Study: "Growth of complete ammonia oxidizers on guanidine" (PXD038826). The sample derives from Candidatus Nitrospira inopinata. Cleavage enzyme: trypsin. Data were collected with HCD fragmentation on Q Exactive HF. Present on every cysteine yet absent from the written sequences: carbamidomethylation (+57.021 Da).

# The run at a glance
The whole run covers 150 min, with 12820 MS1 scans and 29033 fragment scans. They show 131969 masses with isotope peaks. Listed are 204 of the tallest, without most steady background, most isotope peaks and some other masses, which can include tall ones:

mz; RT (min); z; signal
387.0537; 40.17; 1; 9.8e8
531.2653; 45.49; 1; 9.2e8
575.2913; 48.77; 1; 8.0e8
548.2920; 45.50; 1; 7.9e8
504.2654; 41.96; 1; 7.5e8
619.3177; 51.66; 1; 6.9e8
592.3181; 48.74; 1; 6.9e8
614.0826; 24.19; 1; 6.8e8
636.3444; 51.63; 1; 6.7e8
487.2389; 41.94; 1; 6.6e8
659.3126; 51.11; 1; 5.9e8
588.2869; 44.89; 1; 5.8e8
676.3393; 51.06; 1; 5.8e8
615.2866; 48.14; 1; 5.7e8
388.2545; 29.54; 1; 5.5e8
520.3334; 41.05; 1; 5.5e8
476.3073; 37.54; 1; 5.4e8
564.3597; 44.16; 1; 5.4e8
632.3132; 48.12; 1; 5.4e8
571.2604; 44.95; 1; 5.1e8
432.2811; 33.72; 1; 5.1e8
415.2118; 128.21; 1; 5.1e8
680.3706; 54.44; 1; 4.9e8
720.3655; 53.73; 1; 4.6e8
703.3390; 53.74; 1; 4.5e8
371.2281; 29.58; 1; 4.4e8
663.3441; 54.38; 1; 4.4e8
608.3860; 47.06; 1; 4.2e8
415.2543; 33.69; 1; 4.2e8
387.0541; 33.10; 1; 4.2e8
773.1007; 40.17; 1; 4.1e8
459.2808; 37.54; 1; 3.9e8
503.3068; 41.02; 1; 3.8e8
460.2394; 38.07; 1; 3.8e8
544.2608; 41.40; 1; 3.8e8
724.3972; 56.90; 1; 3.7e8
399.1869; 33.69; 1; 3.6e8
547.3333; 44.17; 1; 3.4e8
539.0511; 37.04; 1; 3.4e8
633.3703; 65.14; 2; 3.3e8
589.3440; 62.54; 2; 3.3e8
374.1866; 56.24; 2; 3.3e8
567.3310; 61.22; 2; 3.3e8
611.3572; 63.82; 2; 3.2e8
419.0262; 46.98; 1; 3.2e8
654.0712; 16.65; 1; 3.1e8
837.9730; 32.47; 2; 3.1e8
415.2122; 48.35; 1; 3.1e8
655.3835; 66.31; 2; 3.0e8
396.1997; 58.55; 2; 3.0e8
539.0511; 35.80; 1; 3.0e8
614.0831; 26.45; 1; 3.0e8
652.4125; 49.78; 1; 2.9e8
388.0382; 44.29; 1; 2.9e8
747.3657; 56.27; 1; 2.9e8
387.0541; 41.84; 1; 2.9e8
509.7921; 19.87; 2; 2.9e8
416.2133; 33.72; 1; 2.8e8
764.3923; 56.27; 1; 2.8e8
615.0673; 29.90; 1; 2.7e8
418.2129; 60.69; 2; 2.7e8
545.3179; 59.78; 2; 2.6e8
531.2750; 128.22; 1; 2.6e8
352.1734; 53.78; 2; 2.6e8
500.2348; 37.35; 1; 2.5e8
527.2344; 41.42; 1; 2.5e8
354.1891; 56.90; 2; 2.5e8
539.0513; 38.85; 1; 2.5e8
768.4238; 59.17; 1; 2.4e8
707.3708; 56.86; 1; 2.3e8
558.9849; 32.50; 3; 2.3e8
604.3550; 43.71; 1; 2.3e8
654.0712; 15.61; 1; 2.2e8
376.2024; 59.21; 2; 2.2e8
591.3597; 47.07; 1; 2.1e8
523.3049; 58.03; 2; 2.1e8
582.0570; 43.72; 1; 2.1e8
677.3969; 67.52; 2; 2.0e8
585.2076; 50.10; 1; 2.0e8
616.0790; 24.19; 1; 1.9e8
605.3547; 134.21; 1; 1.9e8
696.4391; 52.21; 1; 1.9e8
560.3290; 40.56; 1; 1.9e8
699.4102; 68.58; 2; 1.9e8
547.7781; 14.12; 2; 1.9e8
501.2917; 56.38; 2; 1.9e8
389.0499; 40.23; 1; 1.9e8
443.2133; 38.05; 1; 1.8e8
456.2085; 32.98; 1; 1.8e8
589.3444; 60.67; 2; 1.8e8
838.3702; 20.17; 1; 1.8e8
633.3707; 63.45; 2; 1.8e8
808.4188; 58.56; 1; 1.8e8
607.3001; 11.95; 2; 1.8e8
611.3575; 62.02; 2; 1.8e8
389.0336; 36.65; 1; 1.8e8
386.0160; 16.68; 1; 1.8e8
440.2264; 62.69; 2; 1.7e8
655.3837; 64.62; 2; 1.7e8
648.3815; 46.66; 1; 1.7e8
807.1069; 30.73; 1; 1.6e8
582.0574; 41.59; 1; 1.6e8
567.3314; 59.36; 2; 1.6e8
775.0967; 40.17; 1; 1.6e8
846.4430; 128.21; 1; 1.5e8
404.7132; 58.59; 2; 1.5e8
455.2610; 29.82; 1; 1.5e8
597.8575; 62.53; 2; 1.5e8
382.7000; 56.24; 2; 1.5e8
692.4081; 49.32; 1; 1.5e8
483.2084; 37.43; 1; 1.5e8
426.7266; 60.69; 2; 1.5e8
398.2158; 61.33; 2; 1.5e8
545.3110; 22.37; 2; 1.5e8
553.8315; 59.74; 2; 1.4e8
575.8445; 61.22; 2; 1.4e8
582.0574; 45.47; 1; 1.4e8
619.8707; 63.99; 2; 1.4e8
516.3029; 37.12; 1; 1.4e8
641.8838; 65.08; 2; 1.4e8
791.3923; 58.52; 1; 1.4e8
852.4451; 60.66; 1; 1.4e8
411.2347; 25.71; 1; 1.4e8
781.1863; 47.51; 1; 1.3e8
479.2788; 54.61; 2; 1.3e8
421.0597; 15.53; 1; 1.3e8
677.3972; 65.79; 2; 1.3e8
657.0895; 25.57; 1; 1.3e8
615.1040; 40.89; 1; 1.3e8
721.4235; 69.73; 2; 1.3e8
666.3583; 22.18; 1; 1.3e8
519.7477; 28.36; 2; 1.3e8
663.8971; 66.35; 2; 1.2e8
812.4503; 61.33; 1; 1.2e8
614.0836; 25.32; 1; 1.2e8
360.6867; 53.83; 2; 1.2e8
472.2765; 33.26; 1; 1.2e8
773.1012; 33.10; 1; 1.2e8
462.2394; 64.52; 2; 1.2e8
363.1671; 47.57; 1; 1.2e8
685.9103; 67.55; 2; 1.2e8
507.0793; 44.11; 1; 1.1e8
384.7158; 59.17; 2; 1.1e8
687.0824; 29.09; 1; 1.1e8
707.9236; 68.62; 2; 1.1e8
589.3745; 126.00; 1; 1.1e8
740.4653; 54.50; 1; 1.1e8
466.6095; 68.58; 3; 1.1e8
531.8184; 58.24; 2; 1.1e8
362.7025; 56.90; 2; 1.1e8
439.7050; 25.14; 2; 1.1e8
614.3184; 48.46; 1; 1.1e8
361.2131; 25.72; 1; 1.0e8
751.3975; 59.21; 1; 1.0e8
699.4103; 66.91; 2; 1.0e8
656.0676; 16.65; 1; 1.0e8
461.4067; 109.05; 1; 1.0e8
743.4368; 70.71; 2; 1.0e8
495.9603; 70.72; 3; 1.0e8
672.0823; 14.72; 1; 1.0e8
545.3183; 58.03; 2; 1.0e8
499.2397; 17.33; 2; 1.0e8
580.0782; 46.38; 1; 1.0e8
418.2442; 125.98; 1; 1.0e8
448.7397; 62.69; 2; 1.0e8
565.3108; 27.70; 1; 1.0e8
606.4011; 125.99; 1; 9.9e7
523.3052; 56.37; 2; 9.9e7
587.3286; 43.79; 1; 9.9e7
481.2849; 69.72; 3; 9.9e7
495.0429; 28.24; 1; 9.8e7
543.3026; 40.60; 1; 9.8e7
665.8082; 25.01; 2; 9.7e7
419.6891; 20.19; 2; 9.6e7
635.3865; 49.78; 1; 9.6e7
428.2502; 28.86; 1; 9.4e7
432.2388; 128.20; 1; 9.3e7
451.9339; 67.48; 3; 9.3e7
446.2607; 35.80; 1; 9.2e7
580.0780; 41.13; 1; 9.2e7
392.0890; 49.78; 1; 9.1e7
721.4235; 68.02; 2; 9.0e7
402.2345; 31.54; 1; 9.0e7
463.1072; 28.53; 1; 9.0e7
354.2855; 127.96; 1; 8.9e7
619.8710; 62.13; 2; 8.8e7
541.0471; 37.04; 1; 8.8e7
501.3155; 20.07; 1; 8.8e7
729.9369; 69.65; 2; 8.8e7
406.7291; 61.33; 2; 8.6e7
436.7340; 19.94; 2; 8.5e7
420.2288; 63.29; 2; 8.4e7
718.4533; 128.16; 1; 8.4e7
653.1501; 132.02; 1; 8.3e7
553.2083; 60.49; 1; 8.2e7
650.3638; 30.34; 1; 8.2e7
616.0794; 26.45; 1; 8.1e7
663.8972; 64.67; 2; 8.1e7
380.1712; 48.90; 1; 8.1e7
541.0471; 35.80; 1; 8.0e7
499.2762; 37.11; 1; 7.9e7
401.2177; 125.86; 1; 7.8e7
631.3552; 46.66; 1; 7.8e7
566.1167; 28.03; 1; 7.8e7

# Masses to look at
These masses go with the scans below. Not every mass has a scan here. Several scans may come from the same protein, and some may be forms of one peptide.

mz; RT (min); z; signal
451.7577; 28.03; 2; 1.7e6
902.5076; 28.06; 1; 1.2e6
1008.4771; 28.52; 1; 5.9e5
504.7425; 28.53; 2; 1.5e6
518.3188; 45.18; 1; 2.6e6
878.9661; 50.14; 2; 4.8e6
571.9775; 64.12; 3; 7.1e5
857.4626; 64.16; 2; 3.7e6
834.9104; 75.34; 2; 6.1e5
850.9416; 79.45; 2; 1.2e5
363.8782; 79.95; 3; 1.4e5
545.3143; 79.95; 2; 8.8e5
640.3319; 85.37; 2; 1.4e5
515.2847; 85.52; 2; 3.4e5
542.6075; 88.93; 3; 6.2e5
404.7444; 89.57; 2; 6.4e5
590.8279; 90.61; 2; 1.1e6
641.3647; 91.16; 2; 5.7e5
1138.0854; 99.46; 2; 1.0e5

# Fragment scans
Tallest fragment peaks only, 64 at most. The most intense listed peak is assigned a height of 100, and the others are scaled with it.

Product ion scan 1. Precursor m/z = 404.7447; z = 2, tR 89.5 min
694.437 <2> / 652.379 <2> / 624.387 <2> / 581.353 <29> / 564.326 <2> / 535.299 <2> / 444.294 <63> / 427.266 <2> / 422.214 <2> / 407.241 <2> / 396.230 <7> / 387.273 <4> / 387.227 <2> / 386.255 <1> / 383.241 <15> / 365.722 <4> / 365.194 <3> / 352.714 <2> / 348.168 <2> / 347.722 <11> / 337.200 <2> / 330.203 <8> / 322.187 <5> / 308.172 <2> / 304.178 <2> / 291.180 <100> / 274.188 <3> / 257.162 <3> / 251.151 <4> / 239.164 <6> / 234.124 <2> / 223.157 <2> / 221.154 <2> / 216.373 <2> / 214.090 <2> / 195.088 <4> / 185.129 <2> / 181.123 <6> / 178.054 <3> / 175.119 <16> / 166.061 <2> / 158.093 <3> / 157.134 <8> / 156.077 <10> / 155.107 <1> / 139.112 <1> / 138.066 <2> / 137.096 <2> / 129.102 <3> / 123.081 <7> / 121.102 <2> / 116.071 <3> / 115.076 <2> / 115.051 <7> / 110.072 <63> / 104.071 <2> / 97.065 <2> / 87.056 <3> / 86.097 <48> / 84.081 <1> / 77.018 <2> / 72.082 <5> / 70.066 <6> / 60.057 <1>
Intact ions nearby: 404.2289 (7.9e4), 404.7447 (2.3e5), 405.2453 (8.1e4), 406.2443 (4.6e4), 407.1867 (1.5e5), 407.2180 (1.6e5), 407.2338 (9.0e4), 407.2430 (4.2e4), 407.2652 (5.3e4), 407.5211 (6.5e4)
Peptide candidates:
  (+43.01)-ALHGLVR: probable
Protein: Large ribosomal subunit protein uL6 (rplF, A0A0S4KQK0, Candidatus Nitrospira)
What each peak is: [(291.180, "y5++"), (110.072, "imm. H"), (444.294, "y4"), (86.097, "imm. L/I"), (581.353, "y5"), (175.119, "y1"), (347.722, "y6++"), (396.230, "p-NH3++"), (115.051, "b1"), (72.082, "imm. V"), (195.088, "int(HG)"), (251.151, "int(LH)"), (387.273, "y3"), (87.056, "a1"), (274.188, "y2"), (158.093, "y1-NH3"), (365.194, "b3"), (257.162, "y2-NH3"), (427.266, "y4-NH3"), (308.172, "int(LHG)"), (223.157, "int(LH-CO)"), (337.200, "a3"), (422.214, "b4"), (564.326, "y5-NH3"), (407.241, "int(HGLV)"), (535.299, "b5"), (694.437, "y6")]

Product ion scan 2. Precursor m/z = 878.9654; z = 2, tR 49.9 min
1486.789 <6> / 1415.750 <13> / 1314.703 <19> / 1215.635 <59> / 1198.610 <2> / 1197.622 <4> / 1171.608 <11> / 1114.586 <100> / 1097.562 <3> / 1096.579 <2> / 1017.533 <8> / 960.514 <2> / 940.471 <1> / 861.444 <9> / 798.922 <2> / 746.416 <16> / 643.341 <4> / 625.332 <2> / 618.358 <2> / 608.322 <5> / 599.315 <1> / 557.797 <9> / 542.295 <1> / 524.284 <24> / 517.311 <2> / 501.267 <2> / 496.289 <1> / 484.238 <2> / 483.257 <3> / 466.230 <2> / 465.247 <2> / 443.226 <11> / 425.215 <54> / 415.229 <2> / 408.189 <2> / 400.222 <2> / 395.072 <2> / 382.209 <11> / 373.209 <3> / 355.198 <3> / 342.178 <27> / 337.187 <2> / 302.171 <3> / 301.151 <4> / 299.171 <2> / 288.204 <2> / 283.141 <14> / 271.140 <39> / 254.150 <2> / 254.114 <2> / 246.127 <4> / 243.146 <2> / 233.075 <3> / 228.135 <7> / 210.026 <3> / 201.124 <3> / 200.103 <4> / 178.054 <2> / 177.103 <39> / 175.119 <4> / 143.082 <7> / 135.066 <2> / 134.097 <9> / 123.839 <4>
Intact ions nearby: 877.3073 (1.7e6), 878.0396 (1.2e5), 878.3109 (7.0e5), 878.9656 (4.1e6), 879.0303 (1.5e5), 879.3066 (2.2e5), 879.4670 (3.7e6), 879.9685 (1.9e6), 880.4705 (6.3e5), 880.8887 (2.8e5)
Peptide candidates:
  (+43.01)-VQATVTPGVDQTTQLR: probable
Protein: Uncharacterized protein (NITINOP_3201, A0A0S4KXT7, Candidatus Nitrospira)
What each peak is: [(1114.586, "y10"), (1215.635, "y11"), (425.215, "b4-H2O"), (271.140, "b2"), (342.178, "b3"), (524.284, "b5-H2O"), (1314.703, "y12"), (746.416, "y6"), (283.141, "int(QAT-H2O)"), (1415.750, "y13"), (443.226, "b4"), (557.797, "y10++"), (861.444, "y7"), (1017.533, "y9"), (143.082, "b1"), (1486.789, "y14"), (608.322, "y11++"), (643.341, "b6"), (200.103, "int(QA)"), (1197.622, "y11-H2O"), (175.119, "y1"), (301.151, "int(QAT)"), (1097.562, "y10-NH3"), (302.171, "int(TVT)"), (355.198, "int(VTPG)"), (373.209, "int(ATVT)"), (201.124, "int(TV)"), (400.222, "int(QATV)"), (625.332, "b6-H2O"), (960.514, "y8"), (254.150, "int(PGV)"), (1198.610, "y11-NH3"), (618.358, "y5"), (415.229, "a4"), (1096.579, "y10-H2O"), (517.311, "y4"), (798.922, "y15-H2O++"), (288.204, "y2"), (243.146, "a2"), (254.114, "b2-NH3"), (599.315, "y11-H2O++"), (542.295, "b5")]

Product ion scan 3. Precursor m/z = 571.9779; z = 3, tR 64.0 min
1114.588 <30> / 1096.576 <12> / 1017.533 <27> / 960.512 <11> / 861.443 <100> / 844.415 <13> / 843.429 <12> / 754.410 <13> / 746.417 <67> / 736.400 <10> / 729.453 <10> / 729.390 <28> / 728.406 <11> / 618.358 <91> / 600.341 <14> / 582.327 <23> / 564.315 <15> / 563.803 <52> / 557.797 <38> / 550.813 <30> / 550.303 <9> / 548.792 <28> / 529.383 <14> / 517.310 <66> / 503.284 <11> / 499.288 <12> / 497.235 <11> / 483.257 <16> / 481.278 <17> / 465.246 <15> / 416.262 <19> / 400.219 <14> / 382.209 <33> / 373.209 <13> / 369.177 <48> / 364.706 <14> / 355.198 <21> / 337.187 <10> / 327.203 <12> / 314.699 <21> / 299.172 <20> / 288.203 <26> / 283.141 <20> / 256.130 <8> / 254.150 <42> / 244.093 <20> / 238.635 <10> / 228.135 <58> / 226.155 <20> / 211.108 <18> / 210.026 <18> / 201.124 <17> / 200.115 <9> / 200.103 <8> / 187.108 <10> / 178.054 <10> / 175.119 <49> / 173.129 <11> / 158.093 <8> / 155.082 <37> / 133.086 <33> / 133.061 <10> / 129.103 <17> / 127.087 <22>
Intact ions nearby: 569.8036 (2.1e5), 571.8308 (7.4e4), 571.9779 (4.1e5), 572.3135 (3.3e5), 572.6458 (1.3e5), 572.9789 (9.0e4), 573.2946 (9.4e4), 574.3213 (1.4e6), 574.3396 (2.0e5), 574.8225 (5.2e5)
Compared with scan 2, this peptide measures about 43.00 Da lighter. Recurring here: that scan's y4, y5, y6, y7, y8, y9, y10 and y10++. Moved by the same mass: that scan's b2 to 228.135, b3 to 299.172, b4 to 400.219, b5 to 499.288, b6 to 600.341.
Peptide candidates:
  VQATVTPGVDQTTQLR: confident
Protein: Uncharacterized protein (NITINOP_3201, A0A0S4KXT7, Candidatus Nitrospira)
What each peak is: [(861.443, "y7"), (618.358, "y5"), (746.417, "y6"), (517.310, "y4"), (228.135, "b2"), (175.119, "y1"), (369.177, "int(PGVD)"), (254.150, "int(PGV)"), (557.797, "y10++"), (155.082, "int(PG)"), (382.209, "b4-H2O"), (1114.588, "y10"), (729.390, "y6-NH3"), (548.792, "y10-H2O++"), (1017.533, "y9"), (288.203, "y2"), (582.327, "b6-H2O"), (127.087, "int(PG-CO)"), (355.198, "int(VTPG)"), (299.172, "b3"), (244.093, "int(DQ)"), (416.262, "y3"), (211.108, "b2-NH3"), (201.124, "int(TV)"), (481.278, "b5-H2O"), (364.706, "y6-H2O++"), (600.341, "b6"), (400.219, "b4"), (373.209, "int(ATVT)"), (754.410, "b8"), (844.415, "y7-NH3"), (843.429, "y7-H2O"), (499.288, "b5"), (728.406, "y6-H2O"), (497.235, "int(PGVDQ)"), (173.129, "int(TV-CO)"), (960.512, "y8"), (736.400, "b8-H2O"), (256.130, "int(TPG)"), (200.103, "int(QA)"), (158.093, "y1-NH3")]

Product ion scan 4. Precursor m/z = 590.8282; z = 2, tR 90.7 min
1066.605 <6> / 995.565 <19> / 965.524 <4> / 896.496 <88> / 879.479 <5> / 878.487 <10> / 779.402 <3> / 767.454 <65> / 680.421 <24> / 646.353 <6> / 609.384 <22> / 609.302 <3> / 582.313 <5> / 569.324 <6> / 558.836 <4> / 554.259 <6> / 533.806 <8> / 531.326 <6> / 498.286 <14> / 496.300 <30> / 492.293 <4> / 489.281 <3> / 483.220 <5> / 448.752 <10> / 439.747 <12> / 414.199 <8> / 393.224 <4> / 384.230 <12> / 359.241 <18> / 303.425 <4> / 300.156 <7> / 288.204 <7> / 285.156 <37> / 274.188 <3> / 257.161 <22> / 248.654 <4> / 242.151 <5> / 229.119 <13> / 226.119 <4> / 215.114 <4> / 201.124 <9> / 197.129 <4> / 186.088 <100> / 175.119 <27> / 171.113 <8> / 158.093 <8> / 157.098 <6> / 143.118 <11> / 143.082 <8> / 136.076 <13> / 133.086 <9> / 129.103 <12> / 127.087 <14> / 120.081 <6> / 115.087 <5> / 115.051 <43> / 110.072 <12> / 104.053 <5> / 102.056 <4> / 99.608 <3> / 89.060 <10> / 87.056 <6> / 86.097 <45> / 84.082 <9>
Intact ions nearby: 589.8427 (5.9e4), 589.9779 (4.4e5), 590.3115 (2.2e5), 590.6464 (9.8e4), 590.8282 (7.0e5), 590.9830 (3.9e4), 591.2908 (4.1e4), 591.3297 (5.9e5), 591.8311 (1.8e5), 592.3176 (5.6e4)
Peptide candidates:
  (+43.01)-AAVESALHAIR: probable
Protein: Enoyl-CoA hydratase-isomerase (paaF, A0A0S4KRS3, Candidatus Nitrospira)
What each peak is: [(186.088, "b2"), (896.496, "y8"), (767.454, "y7"), (86.097, "imm. L/I"), (115.051, "b1"), (285.156, "b3"), (496.300, "y4"), (175.119, "y1"), (680.421, "y6"), (609.384, "y5"), (257.161, "a3"), (995.565, "y9"), (359.241, "y3"), (498.286, "y9++"), (229.119, "int(VE)"), (439.747, "y8-H2O++"), (384.230, "y7++"), (110.072, "imm. H"), (143.118, "int(AV-CO)"), (878.487, "y8-H2O"), (448.752, "y8++"), (201.124, "int(VE-CO)"), (414.199, "b4"), (533.806, "y10++"), (158.093, "a2"), (171.113, "int(AV)"), (288.204, "y2"), (300.156, "int(AVE)"), (554.259, "b6-H2O"), (87.056, "a1"), (1066.605, "y10"), (582.313, "p-NH3++"), (483.220, "b5-H2O"), (393.224, "int(ALHA)"), (102.056, "imm. E"), (489.281, "y9-H2O++")]

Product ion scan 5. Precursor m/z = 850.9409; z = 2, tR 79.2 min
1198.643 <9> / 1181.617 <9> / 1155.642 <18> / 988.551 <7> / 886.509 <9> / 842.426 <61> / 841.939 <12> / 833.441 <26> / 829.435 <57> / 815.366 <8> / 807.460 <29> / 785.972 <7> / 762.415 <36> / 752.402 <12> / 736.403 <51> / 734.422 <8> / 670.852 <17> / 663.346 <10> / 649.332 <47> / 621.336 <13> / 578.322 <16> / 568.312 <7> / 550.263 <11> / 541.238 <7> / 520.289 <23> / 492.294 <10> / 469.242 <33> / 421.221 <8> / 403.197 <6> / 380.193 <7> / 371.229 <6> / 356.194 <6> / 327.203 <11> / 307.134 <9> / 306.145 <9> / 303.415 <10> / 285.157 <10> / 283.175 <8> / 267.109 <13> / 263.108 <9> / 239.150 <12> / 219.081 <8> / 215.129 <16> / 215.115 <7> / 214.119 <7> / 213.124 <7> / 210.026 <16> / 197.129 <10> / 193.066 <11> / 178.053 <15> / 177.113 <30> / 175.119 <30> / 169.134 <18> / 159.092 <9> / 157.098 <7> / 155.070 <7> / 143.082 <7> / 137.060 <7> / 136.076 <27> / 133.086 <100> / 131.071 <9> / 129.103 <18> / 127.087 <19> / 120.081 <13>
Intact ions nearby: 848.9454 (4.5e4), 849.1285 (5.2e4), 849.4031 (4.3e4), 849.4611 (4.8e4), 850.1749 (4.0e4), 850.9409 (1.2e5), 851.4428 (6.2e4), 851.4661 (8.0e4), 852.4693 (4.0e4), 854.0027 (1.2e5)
Peptide candidates: no confident match

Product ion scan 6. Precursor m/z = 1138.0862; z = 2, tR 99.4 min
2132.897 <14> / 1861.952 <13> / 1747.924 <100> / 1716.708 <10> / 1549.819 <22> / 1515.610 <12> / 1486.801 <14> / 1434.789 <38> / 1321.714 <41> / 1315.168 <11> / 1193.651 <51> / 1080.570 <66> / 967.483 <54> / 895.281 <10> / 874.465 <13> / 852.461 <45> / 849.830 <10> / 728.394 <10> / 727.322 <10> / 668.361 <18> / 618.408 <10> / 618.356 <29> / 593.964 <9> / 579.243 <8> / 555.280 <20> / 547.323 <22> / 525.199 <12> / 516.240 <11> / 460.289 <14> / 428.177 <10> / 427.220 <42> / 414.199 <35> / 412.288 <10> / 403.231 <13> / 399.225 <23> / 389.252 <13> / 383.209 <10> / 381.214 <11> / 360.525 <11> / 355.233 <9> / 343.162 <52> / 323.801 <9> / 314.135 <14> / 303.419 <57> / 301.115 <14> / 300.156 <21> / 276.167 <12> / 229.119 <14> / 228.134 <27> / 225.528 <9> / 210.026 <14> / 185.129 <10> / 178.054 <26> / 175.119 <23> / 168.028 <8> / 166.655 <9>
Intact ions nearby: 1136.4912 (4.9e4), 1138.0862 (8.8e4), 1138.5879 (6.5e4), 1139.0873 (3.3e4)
Peptide candidates:
  (+43.01)-AIDANPTDLQLLDSFASALTR: likely
Protein: Tetratricopeptide repeat protein (NITINOP_0410, A0A0S4KQE5, Candidatus Nitrospira), if the peptide is right
What each peak is: [(1747.924, "y16"), (1080.570, "y10"), (967.483, "y9"), (343.162, "b3"), (1193.651, "y11"), (852.461, "y8"), (427.220, "int(PTDL)"), (1321.714, "y12"), (1434.789, "y13"), (414.199, "b4"), (618.356, "y6"), (228.134, "b2"), (175.119, "y1"), (1549.819, "y14"), (547.323, "y5"), (300.156, "int(IDA)"), (555.280, "int(PTDLQ)"), (668.361, "int(PTDLQL)"), (314.135, "int(PTD)"), (301.115, "int(DAN)"), (229.119, "int(ID)"), (460.289, "y4"), (874.465, "y16++"), (389.252, "y3"), (1861.952, "y17"), (276.167, "y2"), (428.177, "int(NPTD)"), (185.129, "int(AL)"), (355.233, "int(LQL)")]

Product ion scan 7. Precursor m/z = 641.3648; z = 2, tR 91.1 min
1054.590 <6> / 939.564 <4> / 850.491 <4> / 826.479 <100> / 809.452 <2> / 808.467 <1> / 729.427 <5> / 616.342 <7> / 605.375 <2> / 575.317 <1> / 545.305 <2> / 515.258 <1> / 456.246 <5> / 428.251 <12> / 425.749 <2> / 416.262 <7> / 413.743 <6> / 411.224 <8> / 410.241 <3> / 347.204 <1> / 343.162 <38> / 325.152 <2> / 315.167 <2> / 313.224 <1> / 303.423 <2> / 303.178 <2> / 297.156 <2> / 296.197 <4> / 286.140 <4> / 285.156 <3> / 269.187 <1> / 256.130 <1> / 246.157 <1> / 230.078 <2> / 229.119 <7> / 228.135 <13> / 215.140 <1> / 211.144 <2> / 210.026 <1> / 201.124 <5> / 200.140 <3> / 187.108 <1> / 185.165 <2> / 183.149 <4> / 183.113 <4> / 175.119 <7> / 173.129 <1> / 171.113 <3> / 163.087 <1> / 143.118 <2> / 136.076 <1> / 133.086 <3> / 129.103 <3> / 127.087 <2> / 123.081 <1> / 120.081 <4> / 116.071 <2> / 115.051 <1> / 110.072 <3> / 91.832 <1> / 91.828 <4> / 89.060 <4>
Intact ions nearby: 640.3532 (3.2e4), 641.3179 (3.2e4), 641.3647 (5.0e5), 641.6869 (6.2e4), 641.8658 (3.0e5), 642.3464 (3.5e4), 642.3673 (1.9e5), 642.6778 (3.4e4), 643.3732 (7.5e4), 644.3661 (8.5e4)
Peptide candidates:
  GGLDIPLAEGLAR: confident
Protein: Enoyl-CoA hydratase-isomerase (paaF, A0A0S4KRS3, Candidatus Nitrospira)
What each peak is: [(826.479, "y8"), (343.162, "b4"), (228.135, "b3"), (428.251, "a5"), (411.224, "int(PLAE)"), (175.119, "y1"), (229.119, "int(LD)"), (616.342, "y6"), (416.262, "y4"), (413.743, "y8++"), (1054.590, "y10"), (201.124, "int(LD-CO)"), (456.246, "b5"), (729.427, "y7"), (939.564, "y9"), (183.149, "int(IP-CO)"), (286.140, "int(GLD)"), (171.113, "int(GL)"), (200.140, "a3"), (545.305, "y5"), (325.152, "b4-H2O"), (211.144, "int(IP)"), (809.452, "y8-NH3"), (143.118, "int(GL-CO)"), (315.167, "a4"), (246.157, "y2"), (115.051, "b2"), (808.467, "y8-H2O")]

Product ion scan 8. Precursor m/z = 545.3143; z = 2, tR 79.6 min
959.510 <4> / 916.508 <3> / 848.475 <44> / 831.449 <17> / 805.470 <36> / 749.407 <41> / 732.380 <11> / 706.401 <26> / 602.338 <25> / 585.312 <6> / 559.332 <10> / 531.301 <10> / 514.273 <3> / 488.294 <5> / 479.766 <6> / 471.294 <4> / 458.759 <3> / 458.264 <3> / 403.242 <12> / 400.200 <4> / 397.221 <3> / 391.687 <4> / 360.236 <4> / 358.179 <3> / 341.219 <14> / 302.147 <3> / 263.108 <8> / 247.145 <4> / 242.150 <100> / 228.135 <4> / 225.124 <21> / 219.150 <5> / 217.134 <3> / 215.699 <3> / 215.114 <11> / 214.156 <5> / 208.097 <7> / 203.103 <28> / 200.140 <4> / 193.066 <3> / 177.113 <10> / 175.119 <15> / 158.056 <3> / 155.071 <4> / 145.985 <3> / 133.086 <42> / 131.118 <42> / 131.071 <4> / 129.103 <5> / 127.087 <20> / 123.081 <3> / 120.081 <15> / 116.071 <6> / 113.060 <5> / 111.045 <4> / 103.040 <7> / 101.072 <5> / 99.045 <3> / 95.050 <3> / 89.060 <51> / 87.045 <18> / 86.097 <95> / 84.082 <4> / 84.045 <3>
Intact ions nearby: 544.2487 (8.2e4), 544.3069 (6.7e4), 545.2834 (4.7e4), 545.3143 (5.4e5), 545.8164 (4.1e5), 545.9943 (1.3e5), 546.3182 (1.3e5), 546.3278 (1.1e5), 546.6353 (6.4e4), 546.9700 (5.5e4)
Peptide candidates: no peptide assigned

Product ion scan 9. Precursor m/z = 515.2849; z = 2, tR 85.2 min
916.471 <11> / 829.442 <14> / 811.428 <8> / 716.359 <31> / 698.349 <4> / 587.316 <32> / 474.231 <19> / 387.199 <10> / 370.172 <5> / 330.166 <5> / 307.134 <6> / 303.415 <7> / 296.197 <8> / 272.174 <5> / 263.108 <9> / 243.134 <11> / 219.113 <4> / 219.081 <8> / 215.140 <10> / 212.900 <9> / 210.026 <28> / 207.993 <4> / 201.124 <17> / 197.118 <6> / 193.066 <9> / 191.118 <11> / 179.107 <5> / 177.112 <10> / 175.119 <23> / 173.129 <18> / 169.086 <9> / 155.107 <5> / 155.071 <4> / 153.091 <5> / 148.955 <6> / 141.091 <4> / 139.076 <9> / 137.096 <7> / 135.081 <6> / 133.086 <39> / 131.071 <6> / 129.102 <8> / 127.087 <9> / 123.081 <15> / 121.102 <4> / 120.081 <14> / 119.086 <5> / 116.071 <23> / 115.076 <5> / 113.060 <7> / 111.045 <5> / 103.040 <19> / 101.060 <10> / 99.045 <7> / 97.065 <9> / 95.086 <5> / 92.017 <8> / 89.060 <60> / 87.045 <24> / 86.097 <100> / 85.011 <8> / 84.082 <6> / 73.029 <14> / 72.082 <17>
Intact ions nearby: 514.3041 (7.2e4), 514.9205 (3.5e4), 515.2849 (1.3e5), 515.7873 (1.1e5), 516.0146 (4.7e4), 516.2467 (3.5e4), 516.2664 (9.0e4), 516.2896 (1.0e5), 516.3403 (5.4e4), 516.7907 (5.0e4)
Peptide candidates:
  LSIELSPDR: confident
Protein: Glucose-6-phosphate 1-dehydrogenase (zwf, A0A0S4KR21, Candidatus Nitrospira)
What each peak is: [(86.097, "imm. L/I"), (587.316, "y5"), (716.359, "y6"), (175.119, "y1"), (474.231, "y4"), (173.129, "a2"), (201.124, "b2"), (829.442, "y7"), (916.471, "y8"), (387.199, "y3"), (811.428, "y7-H2O"), (296.197, "b3-H2O"), (370.172, "y3-NH3"), (330.166, "int(SIE)"), (698.349, "y6-H2O")]

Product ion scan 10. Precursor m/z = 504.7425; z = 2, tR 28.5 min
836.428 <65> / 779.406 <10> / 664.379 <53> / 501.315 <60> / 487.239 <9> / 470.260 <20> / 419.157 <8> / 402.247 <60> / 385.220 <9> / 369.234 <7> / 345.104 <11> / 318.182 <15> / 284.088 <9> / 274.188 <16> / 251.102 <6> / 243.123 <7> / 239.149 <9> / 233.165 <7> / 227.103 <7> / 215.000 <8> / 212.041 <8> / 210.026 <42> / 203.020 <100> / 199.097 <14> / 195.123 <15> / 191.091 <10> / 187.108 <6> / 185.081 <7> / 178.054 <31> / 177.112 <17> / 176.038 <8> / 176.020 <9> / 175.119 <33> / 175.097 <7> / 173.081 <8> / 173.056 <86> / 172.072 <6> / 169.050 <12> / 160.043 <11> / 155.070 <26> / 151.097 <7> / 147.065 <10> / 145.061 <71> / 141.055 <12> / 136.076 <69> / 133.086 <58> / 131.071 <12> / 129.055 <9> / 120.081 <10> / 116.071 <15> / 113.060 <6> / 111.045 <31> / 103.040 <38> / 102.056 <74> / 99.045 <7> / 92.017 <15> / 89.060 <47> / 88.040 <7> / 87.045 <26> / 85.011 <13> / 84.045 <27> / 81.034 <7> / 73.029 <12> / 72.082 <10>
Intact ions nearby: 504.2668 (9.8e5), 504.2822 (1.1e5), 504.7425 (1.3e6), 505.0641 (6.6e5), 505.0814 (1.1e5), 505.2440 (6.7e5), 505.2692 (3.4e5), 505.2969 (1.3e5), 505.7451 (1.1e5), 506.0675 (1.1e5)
Peptide candidates:
  (+43.01)-EGDYVQVR: probable
Protein: Large ribosomal subunit protein uL2 (rplB, A0A0S4KQJ1, Candidatus Nitrospira)
What each peak is: [(173.056, "b1"), (102.056, "imm. E"), (145.061, "a1"), (136.076, "imm. Y"), (836.428, "y7"), (501.315, "y4"), (402.247, "y3"), (664.379, "y5"), (175.119, "y1"), (84.045, "imm. E-H2O"), (274.188, "y2"), (345.104, "b3"), (779.406, "y6"), (72.082, "imm. V"), (385.220, "y3-NH3"), (88.040, "imm. D")]

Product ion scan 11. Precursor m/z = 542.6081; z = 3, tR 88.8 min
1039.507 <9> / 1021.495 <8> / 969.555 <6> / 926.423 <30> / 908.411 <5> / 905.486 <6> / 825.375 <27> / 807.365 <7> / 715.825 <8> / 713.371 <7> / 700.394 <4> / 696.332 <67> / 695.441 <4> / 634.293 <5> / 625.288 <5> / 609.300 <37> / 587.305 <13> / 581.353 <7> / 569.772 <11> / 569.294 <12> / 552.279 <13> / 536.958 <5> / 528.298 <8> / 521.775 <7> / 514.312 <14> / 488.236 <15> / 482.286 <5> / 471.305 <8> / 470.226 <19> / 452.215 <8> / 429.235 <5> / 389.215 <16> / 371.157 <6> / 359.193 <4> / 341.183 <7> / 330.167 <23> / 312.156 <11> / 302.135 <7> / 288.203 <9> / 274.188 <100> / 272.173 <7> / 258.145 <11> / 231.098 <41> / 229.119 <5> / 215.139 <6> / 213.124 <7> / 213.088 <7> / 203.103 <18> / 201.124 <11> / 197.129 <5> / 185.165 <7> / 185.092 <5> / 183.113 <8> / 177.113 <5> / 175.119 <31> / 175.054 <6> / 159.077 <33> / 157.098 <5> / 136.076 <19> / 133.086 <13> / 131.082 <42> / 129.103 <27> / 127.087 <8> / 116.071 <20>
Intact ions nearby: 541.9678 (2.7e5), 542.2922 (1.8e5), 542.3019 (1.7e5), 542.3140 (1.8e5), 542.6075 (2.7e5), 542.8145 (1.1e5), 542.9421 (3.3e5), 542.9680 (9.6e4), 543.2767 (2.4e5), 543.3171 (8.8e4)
Peptide candidates:
  SAVTEVLTESGYDVR: confident
Protein: Uncharacterized protein (NITINOP_3201, A0A0S4KXT7, Candidatus Nitrospira)
What each peak is: [(274.188, "y2"), (696.332, "y6"), (131.082, "a2"), (231.098, "int(TE)"), (609.300, "y5"), (159.077, "b2"), (175.119, "y1"), (926.423, "y8"), (825.375, "y7"), (330.167, "int(VTE)"), (136.076, "imm. Y"), (470.226, "b5-H2O"), (203.103, "int(TE-CO)"), (389.215, "y3"), (488.236, "b5"), (552.279, "y4"), (587.305, "b6"), (569.294, "b6-H2O"), (201.124, "int(VT)"), (312.156, "int(VTE-H2O)"), (258.145, "b3"), (1039.507, "y9"), (183.113, "int(VT-H2O)"), (1021.495, "y9-H2O"), (807.365, "y7-H2O"), (213.088, "int(TE-H2O)"), (341.183, "b4-H2O"), (215.139, "int(LT)"), (908.411, "y8-H2O"), (197.129, "int(LT-H2O)"), (429.235, "int(VTEV)"), (229.119, "int(EV)"), (359.193, "b4"), (700.394, "b7")]

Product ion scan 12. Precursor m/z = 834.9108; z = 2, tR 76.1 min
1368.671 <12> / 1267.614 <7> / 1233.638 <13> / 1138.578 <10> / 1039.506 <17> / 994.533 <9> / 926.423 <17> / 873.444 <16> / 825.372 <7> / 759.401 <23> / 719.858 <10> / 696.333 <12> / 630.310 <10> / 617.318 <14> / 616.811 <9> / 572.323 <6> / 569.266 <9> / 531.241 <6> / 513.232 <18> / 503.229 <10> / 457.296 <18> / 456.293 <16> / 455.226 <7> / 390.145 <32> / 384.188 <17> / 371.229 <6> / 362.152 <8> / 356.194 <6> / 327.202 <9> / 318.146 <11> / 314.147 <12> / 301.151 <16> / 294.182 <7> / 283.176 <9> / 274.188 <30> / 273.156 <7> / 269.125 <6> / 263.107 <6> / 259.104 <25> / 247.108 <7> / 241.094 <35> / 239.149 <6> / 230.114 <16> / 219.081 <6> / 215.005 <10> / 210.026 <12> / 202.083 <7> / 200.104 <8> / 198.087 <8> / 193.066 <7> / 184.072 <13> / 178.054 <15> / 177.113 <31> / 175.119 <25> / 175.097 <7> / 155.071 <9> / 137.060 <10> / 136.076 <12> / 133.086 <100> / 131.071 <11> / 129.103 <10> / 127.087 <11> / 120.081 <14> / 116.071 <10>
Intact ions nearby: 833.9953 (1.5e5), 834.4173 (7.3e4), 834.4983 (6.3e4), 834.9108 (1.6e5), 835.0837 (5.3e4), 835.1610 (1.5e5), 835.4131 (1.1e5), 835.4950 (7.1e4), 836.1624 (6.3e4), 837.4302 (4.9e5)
Compared with scan 11, the neutral mass is about 43.00 Da heavier. Shared peaks include that scan's y1, y2, y6, y7, y8 and y9. Moved by the same mass: scan 11's b2 to 202.083, b3 to 301.151, b5 to 531.241, b6 to 630.310.
Peptide candidates:
  (+43.01)-SAVTEVLTESGYDVR: probable
Protein: Uncharacterized protein (NITINOP_3201, A0A0S4KXT7, Candidatus Nitrospira)
What each peak is: [(274.188, "y2"), (175.119, "y1"), (513.232, "b5-H2O"), (384.188, "b4-H2O"), (1039.506, "y9"), (926.423, "y8"), (301.151, "b3"), (184.072, "b2-H2O"), (136.076, "imm. Y"), (696.333, "y6"), (1368.671, "y12"), (1138.578, "y10"), (630.310, "b6"), (825.372, "y7"), (202.083, "b2"), (273.156, "a3"), (1267.614, "y11"), (531.241, "b5")]

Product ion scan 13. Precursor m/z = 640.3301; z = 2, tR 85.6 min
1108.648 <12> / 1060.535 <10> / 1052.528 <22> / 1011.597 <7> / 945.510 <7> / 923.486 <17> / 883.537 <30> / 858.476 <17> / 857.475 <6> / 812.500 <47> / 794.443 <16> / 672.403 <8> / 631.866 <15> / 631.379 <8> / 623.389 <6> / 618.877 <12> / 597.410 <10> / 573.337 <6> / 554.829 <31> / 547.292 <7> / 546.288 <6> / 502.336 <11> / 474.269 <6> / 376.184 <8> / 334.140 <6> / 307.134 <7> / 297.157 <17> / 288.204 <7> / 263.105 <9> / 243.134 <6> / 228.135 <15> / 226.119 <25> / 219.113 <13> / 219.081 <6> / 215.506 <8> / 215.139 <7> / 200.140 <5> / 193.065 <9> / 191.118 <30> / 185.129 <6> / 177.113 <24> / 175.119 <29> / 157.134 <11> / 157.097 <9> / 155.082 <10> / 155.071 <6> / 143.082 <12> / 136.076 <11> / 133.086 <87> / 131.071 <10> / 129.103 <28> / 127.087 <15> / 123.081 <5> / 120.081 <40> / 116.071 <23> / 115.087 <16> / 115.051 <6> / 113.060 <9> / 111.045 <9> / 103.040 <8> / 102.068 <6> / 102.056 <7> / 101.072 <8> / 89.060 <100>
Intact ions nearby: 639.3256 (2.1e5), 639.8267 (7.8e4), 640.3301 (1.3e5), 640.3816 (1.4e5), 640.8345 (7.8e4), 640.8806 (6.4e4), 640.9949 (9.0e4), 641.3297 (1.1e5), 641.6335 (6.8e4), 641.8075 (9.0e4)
Peptide candidates:
  (+43.01)-AIEEYETILR: unlikely
Protein: Tetratricopeptide repeat protein (NITINOP_0410, A0A0S4KQE5, Candidatus Nitrospira), if the peptide is right
What each peak is: [(175.119, "y1"), (1052.528, "y8"), (923.486, "y7"), (794.443, "y6"), (228.135, "b2"), (136.076, "imm. Y"), (502.336, "y4"), (631.379, "y5"), (288.204, "y2"), (102.056, "imm. E"), (115.051, "b1"), (200.140, "a2")]

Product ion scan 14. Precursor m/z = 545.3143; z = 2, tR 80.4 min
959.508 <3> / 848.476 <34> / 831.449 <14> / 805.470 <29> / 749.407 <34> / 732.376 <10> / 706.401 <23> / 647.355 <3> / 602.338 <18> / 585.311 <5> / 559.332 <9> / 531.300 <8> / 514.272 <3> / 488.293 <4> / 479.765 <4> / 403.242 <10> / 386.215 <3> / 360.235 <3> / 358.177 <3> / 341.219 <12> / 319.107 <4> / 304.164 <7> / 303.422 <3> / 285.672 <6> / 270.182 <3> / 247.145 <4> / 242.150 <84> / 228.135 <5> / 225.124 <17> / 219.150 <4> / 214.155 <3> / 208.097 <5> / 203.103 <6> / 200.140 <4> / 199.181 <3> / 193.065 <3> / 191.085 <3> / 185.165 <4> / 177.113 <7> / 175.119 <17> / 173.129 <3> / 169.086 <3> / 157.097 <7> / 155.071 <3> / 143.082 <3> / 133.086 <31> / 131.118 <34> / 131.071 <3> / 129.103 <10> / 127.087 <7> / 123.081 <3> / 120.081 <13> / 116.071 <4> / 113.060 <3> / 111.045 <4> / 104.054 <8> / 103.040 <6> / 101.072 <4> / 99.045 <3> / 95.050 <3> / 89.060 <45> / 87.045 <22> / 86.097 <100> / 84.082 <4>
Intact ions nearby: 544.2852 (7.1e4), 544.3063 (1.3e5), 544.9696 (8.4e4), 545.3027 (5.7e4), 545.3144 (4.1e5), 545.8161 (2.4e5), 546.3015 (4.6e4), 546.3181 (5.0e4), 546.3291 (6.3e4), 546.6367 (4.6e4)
Peptide candidates:
  LQVFAQGK(+43.01)R: probable
Protein: Uncharacterized protein (NITINOP_3201, A0A0S4KXT7, Candidatus Nitrospira)
What each peak is: [(86.097, "imm. L/I"), (242.150, "b2"), (848.476, "y7"), (749.407, "y6"), (602.338, "y5"), (225.124, "b2-NH3"), (175.119, "y1"), (831.449, "y7-NH3"), (120.081, "imm. F"), (341.219, "b3"), (732.376, "y6-NH3"), (403.242, "y3"), (531.300, "y4"), (585.311, "y5-NH3"), (228.135, "int(QV)"), (219.150, "int(VF-CO)"), (488.293, "b4"), (101.072, "imm. Q"), (247.145, "int(VF)"), (200.140, "int(QV-CO)"), (514.272, "y4-NH3"), (214.155, "a2"), (386.215, "y3-NH3"), (959.508, "y8-NH3")]

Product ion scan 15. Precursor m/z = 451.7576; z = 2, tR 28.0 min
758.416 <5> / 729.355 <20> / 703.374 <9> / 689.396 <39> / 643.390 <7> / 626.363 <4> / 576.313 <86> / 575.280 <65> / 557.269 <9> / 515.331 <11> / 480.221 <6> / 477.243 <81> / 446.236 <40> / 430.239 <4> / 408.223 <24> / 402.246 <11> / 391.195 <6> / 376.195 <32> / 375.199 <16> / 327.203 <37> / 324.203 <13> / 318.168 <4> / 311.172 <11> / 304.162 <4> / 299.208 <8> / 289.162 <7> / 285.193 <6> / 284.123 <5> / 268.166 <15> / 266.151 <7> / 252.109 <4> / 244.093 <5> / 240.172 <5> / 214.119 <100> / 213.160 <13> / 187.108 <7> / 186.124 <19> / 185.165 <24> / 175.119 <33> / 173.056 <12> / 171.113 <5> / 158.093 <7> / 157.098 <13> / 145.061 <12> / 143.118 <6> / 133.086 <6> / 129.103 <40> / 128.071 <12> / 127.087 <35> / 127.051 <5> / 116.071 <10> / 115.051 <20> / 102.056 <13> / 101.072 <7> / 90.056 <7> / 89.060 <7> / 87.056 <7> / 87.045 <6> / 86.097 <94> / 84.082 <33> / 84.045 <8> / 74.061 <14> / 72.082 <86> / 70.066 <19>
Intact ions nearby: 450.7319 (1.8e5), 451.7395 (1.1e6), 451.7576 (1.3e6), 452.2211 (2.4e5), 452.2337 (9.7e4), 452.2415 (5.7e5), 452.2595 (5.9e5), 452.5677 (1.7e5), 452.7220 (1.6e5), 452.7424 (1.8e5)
Peptide candidates:
  (+43.01)-AVIVTGSGR: probable
Protein: Enoyl-CoA hydratase-isomerase (paaF, A0A0S4KRS3, Candidatus Nitrospira)
What each peak is: [(214.119, "b2"), (86.097, "imm. L/I"), (72.082, "imm. V"), (576.313, "y6"), (477.243, "y5"), (689.396, "y7"), (327.203, "b3"), (175.119, "y1"), (376.195, "y4"), (185.165, "int(VI-CO)"), (115.051, "b1"), (186.124, "a2"), (74.061, "imm. T"), (213.160, "int(VI)"), (145.061, "int(GS)"), (299.208, "a3"), (87.056, "a1"), (158.093, "y1-NH3"), (127.051, "int(GS-H2O)")]

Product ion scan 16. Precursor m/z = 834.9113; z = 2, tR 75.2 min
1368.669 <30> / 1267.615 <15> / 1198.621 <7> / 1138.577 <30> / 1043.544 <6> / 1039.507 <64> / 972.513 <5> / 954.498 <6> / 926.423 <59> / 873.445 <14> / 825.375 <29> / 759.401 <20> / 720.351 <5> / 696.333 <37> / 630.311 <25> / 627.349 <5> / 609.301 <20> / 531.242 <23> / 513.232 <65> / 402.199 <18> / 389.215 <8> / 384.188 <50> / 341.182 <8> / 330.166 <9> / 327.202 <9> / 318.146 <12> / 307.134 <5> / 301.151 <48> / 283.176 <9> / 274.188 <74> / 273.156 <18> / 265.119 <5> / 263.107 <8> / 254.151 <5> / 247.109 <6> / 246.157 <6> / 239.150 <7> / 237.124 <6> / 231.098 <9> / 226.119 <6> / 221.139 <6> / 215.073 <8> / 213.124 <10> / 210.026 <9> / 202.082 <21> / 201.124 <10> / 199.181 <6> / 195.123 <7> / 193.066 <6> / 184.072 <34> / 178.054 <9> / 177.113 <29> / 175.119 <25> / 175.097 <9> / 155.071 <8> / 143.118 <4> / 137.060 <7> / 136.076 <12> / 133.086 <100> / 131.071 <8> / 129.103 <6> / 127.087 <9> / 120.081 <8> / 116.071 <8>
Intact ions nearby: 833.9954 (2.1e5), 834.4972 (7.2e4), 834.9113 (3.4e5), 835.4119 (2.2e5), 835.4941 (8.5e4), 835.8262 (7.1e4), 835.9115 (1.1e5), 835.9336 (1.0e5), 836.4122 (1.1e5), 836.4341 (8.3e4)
The same precursor as scan 12. Shared peaks include that scan's y2, y6, y7, y8, y9, y10, y11 and y12.
Peptide candidates:
  (+43.01)-SAVTEVLTESGYDVR: probable
Protein: Uncharacterized protein (NITINOP_3201, A0A0S4KXT7, Candidatus Nitrospira)
What each peak is: [(274.188, "y2"), (513.232, "b5-H2O"), (1039.507, "y9"), (926.423, "y8"), (384.188, "b4-H2O"), (301.151, "b3"), (696.333, "y6"), (184.072, "b2-H2O"), (1138.577, "y10"), (1368.669, "y12"), (825.375, "y7"), (175.119, "y1"), (630.311, "b6"), (531.242, "b5"), (202.082, "b2"), (609.301, "y5"), (402.199, "b4"), (273.156, "a3"), (1267.615, "y11"), (136.076, "imm. Y"), (201.124, "int(VT)"), (231.098, "int(TE)"), (330.166, "int(VTE)"), (389.215, "y3")]

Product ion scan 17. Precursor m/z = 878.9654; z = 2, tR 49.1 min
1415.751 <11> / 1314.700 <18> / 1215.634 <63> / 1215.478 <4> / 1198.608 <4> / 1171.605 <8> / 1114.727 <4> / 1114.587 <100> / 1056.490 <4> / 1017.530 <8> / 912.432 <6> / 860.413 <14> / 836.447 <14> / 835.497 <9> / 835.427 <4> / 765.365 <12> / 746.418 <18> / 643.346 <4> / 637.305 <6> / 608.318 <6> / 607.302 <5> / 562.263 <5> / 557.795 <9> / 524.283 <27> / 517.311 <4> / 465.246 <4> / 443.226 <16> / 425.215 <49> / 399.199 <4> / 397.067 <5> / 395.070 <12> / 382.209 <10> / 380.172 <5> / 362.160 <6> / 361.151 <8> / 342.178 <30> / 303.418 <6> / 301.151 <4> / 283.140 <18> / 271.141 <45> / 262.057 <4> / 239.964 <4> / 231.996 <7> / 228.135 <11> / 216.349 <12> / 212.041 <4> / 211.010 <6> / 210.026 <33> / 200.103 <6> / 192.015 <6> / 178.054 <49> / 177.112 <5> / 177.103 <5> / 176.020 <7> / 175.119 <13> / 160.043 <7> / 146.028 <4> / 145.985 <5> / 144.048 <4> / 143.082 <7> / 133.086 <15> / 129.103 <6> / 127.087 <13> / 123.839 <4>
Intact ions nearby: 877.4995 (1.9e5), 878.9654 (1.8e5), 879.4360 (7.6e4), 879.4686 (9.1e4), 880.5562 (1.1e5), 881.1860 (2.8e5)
The same precursor as scan 2. Recurring here: that scan's y6, y9, y10, y10++, y11, y11++, y12 and y13.
Peptide candidates:
  (+43.01)-VQATVTPGVDQTTQLR: probable
Protein: Uncharacterized protein (NITINOP_3201, A0A0S4KXT7, Candidatus Nitrospira)
What each peak is: [(1114.587, "y10"), (1215.634, "y11"), (425.215, "b4-H2O"), (271.141, "b2"), (342.178, "b3"), (524.283, "b5-H2O"), (1314.700, "y12"), (746.418, "y6"), (283.140, "int(QAT-H2O)"), (443.226, "b4"), (175.119, "y1"), (1415.751, "y13"), (557.795, "y10++"), (1017.530, "y9"), (143.082, "b1"), (608.318, "y11++"), (200.103, "int(QA)"), (643.346, "b6"), (301.151, "int(QAT)"), (517.311, "y4"), (1198.608, "y11-NH3")]

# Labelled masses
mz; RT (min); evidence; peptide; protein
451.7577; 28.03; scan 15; (+43.01)-AVIVTGSGR; paaF
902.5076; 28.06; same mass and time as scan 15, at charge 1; (+43.01)-AVIVTGSGR; paaF
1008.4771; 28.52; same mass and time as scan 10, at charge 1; (+43.01)-EGDYVQVR; rplB
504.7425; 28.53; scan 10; (+43.01)-EGDYVQVR; rplB
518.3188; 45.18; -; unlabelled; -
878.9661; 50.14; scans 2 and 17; (+43.01)-VQATVTPGVDQTTQLR; Uncharacterized protein (A0A0S4KXT7)
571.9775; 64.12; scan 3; VQATVTPGVDQTTQLR; Uncharacterized protein (A0A0S4KXT7)
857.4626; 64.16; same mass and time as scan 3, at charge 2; VQATVTPGVDQTTQLR; Uncharacterized protein (A0A0S4KXT7)
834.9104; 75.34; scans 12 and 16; (+43.01)-SAVTEVLTESGYDVR; Uncharacterized protein (A0A0S4KXT7)
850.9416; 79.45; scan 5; unlabelled; -
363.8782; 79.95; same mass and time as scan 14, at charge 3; LQVFAQGK(+43.01)R; Uncharacterized protein (A0A0S4KXT7)
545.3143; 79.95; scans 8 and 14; LQVFAQGK(+43.01)R; Uncharacterized protein (A0A0S4KXT7)
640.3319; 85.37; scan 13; (+43.01)-AIEEYETILR (only a guess); Tetratricopeptide repeat protein (A0A0S4KQE5), if the peptide is right
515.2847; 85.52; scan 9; LSIELSPDR; zwf
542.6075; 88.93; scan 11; SAVTEVLTESGYDVR; Uncharacterized protein (A0A0S4KXT7)
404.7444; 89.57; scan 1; (+43.01)-ALHGLVR; rplF
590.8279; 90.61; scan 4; (+43.01)-AAVESALHAIR; paaF
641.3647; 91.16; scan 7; GGLDIPLAEGLAR; paaF
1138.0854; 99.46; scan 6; (+43.01)-AIDANPTDLQLLDSFASALTR (uncertain); Tetratricopeptide repeat protein (A0A0S4KQE5), if the peptide is right

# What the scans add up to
- Scans 2, 3, 11, 12, 14, 16 and 17: 3 peptides of Uncharacterized protein (NITINOP_3201, A0A0S4KXT7, Candidatus Nitrospira). These scans cover residues 43-57 and 90-114 of its 158 residues.
- Scans 4, 7 and 15: 3 peptides of Enoyl-CoA hydratase-isomerase (paaF, A0A0S4KRS3, Candidatus Nitrospira). These scans cover residues 48-56 and 202-225 of its 261 residues.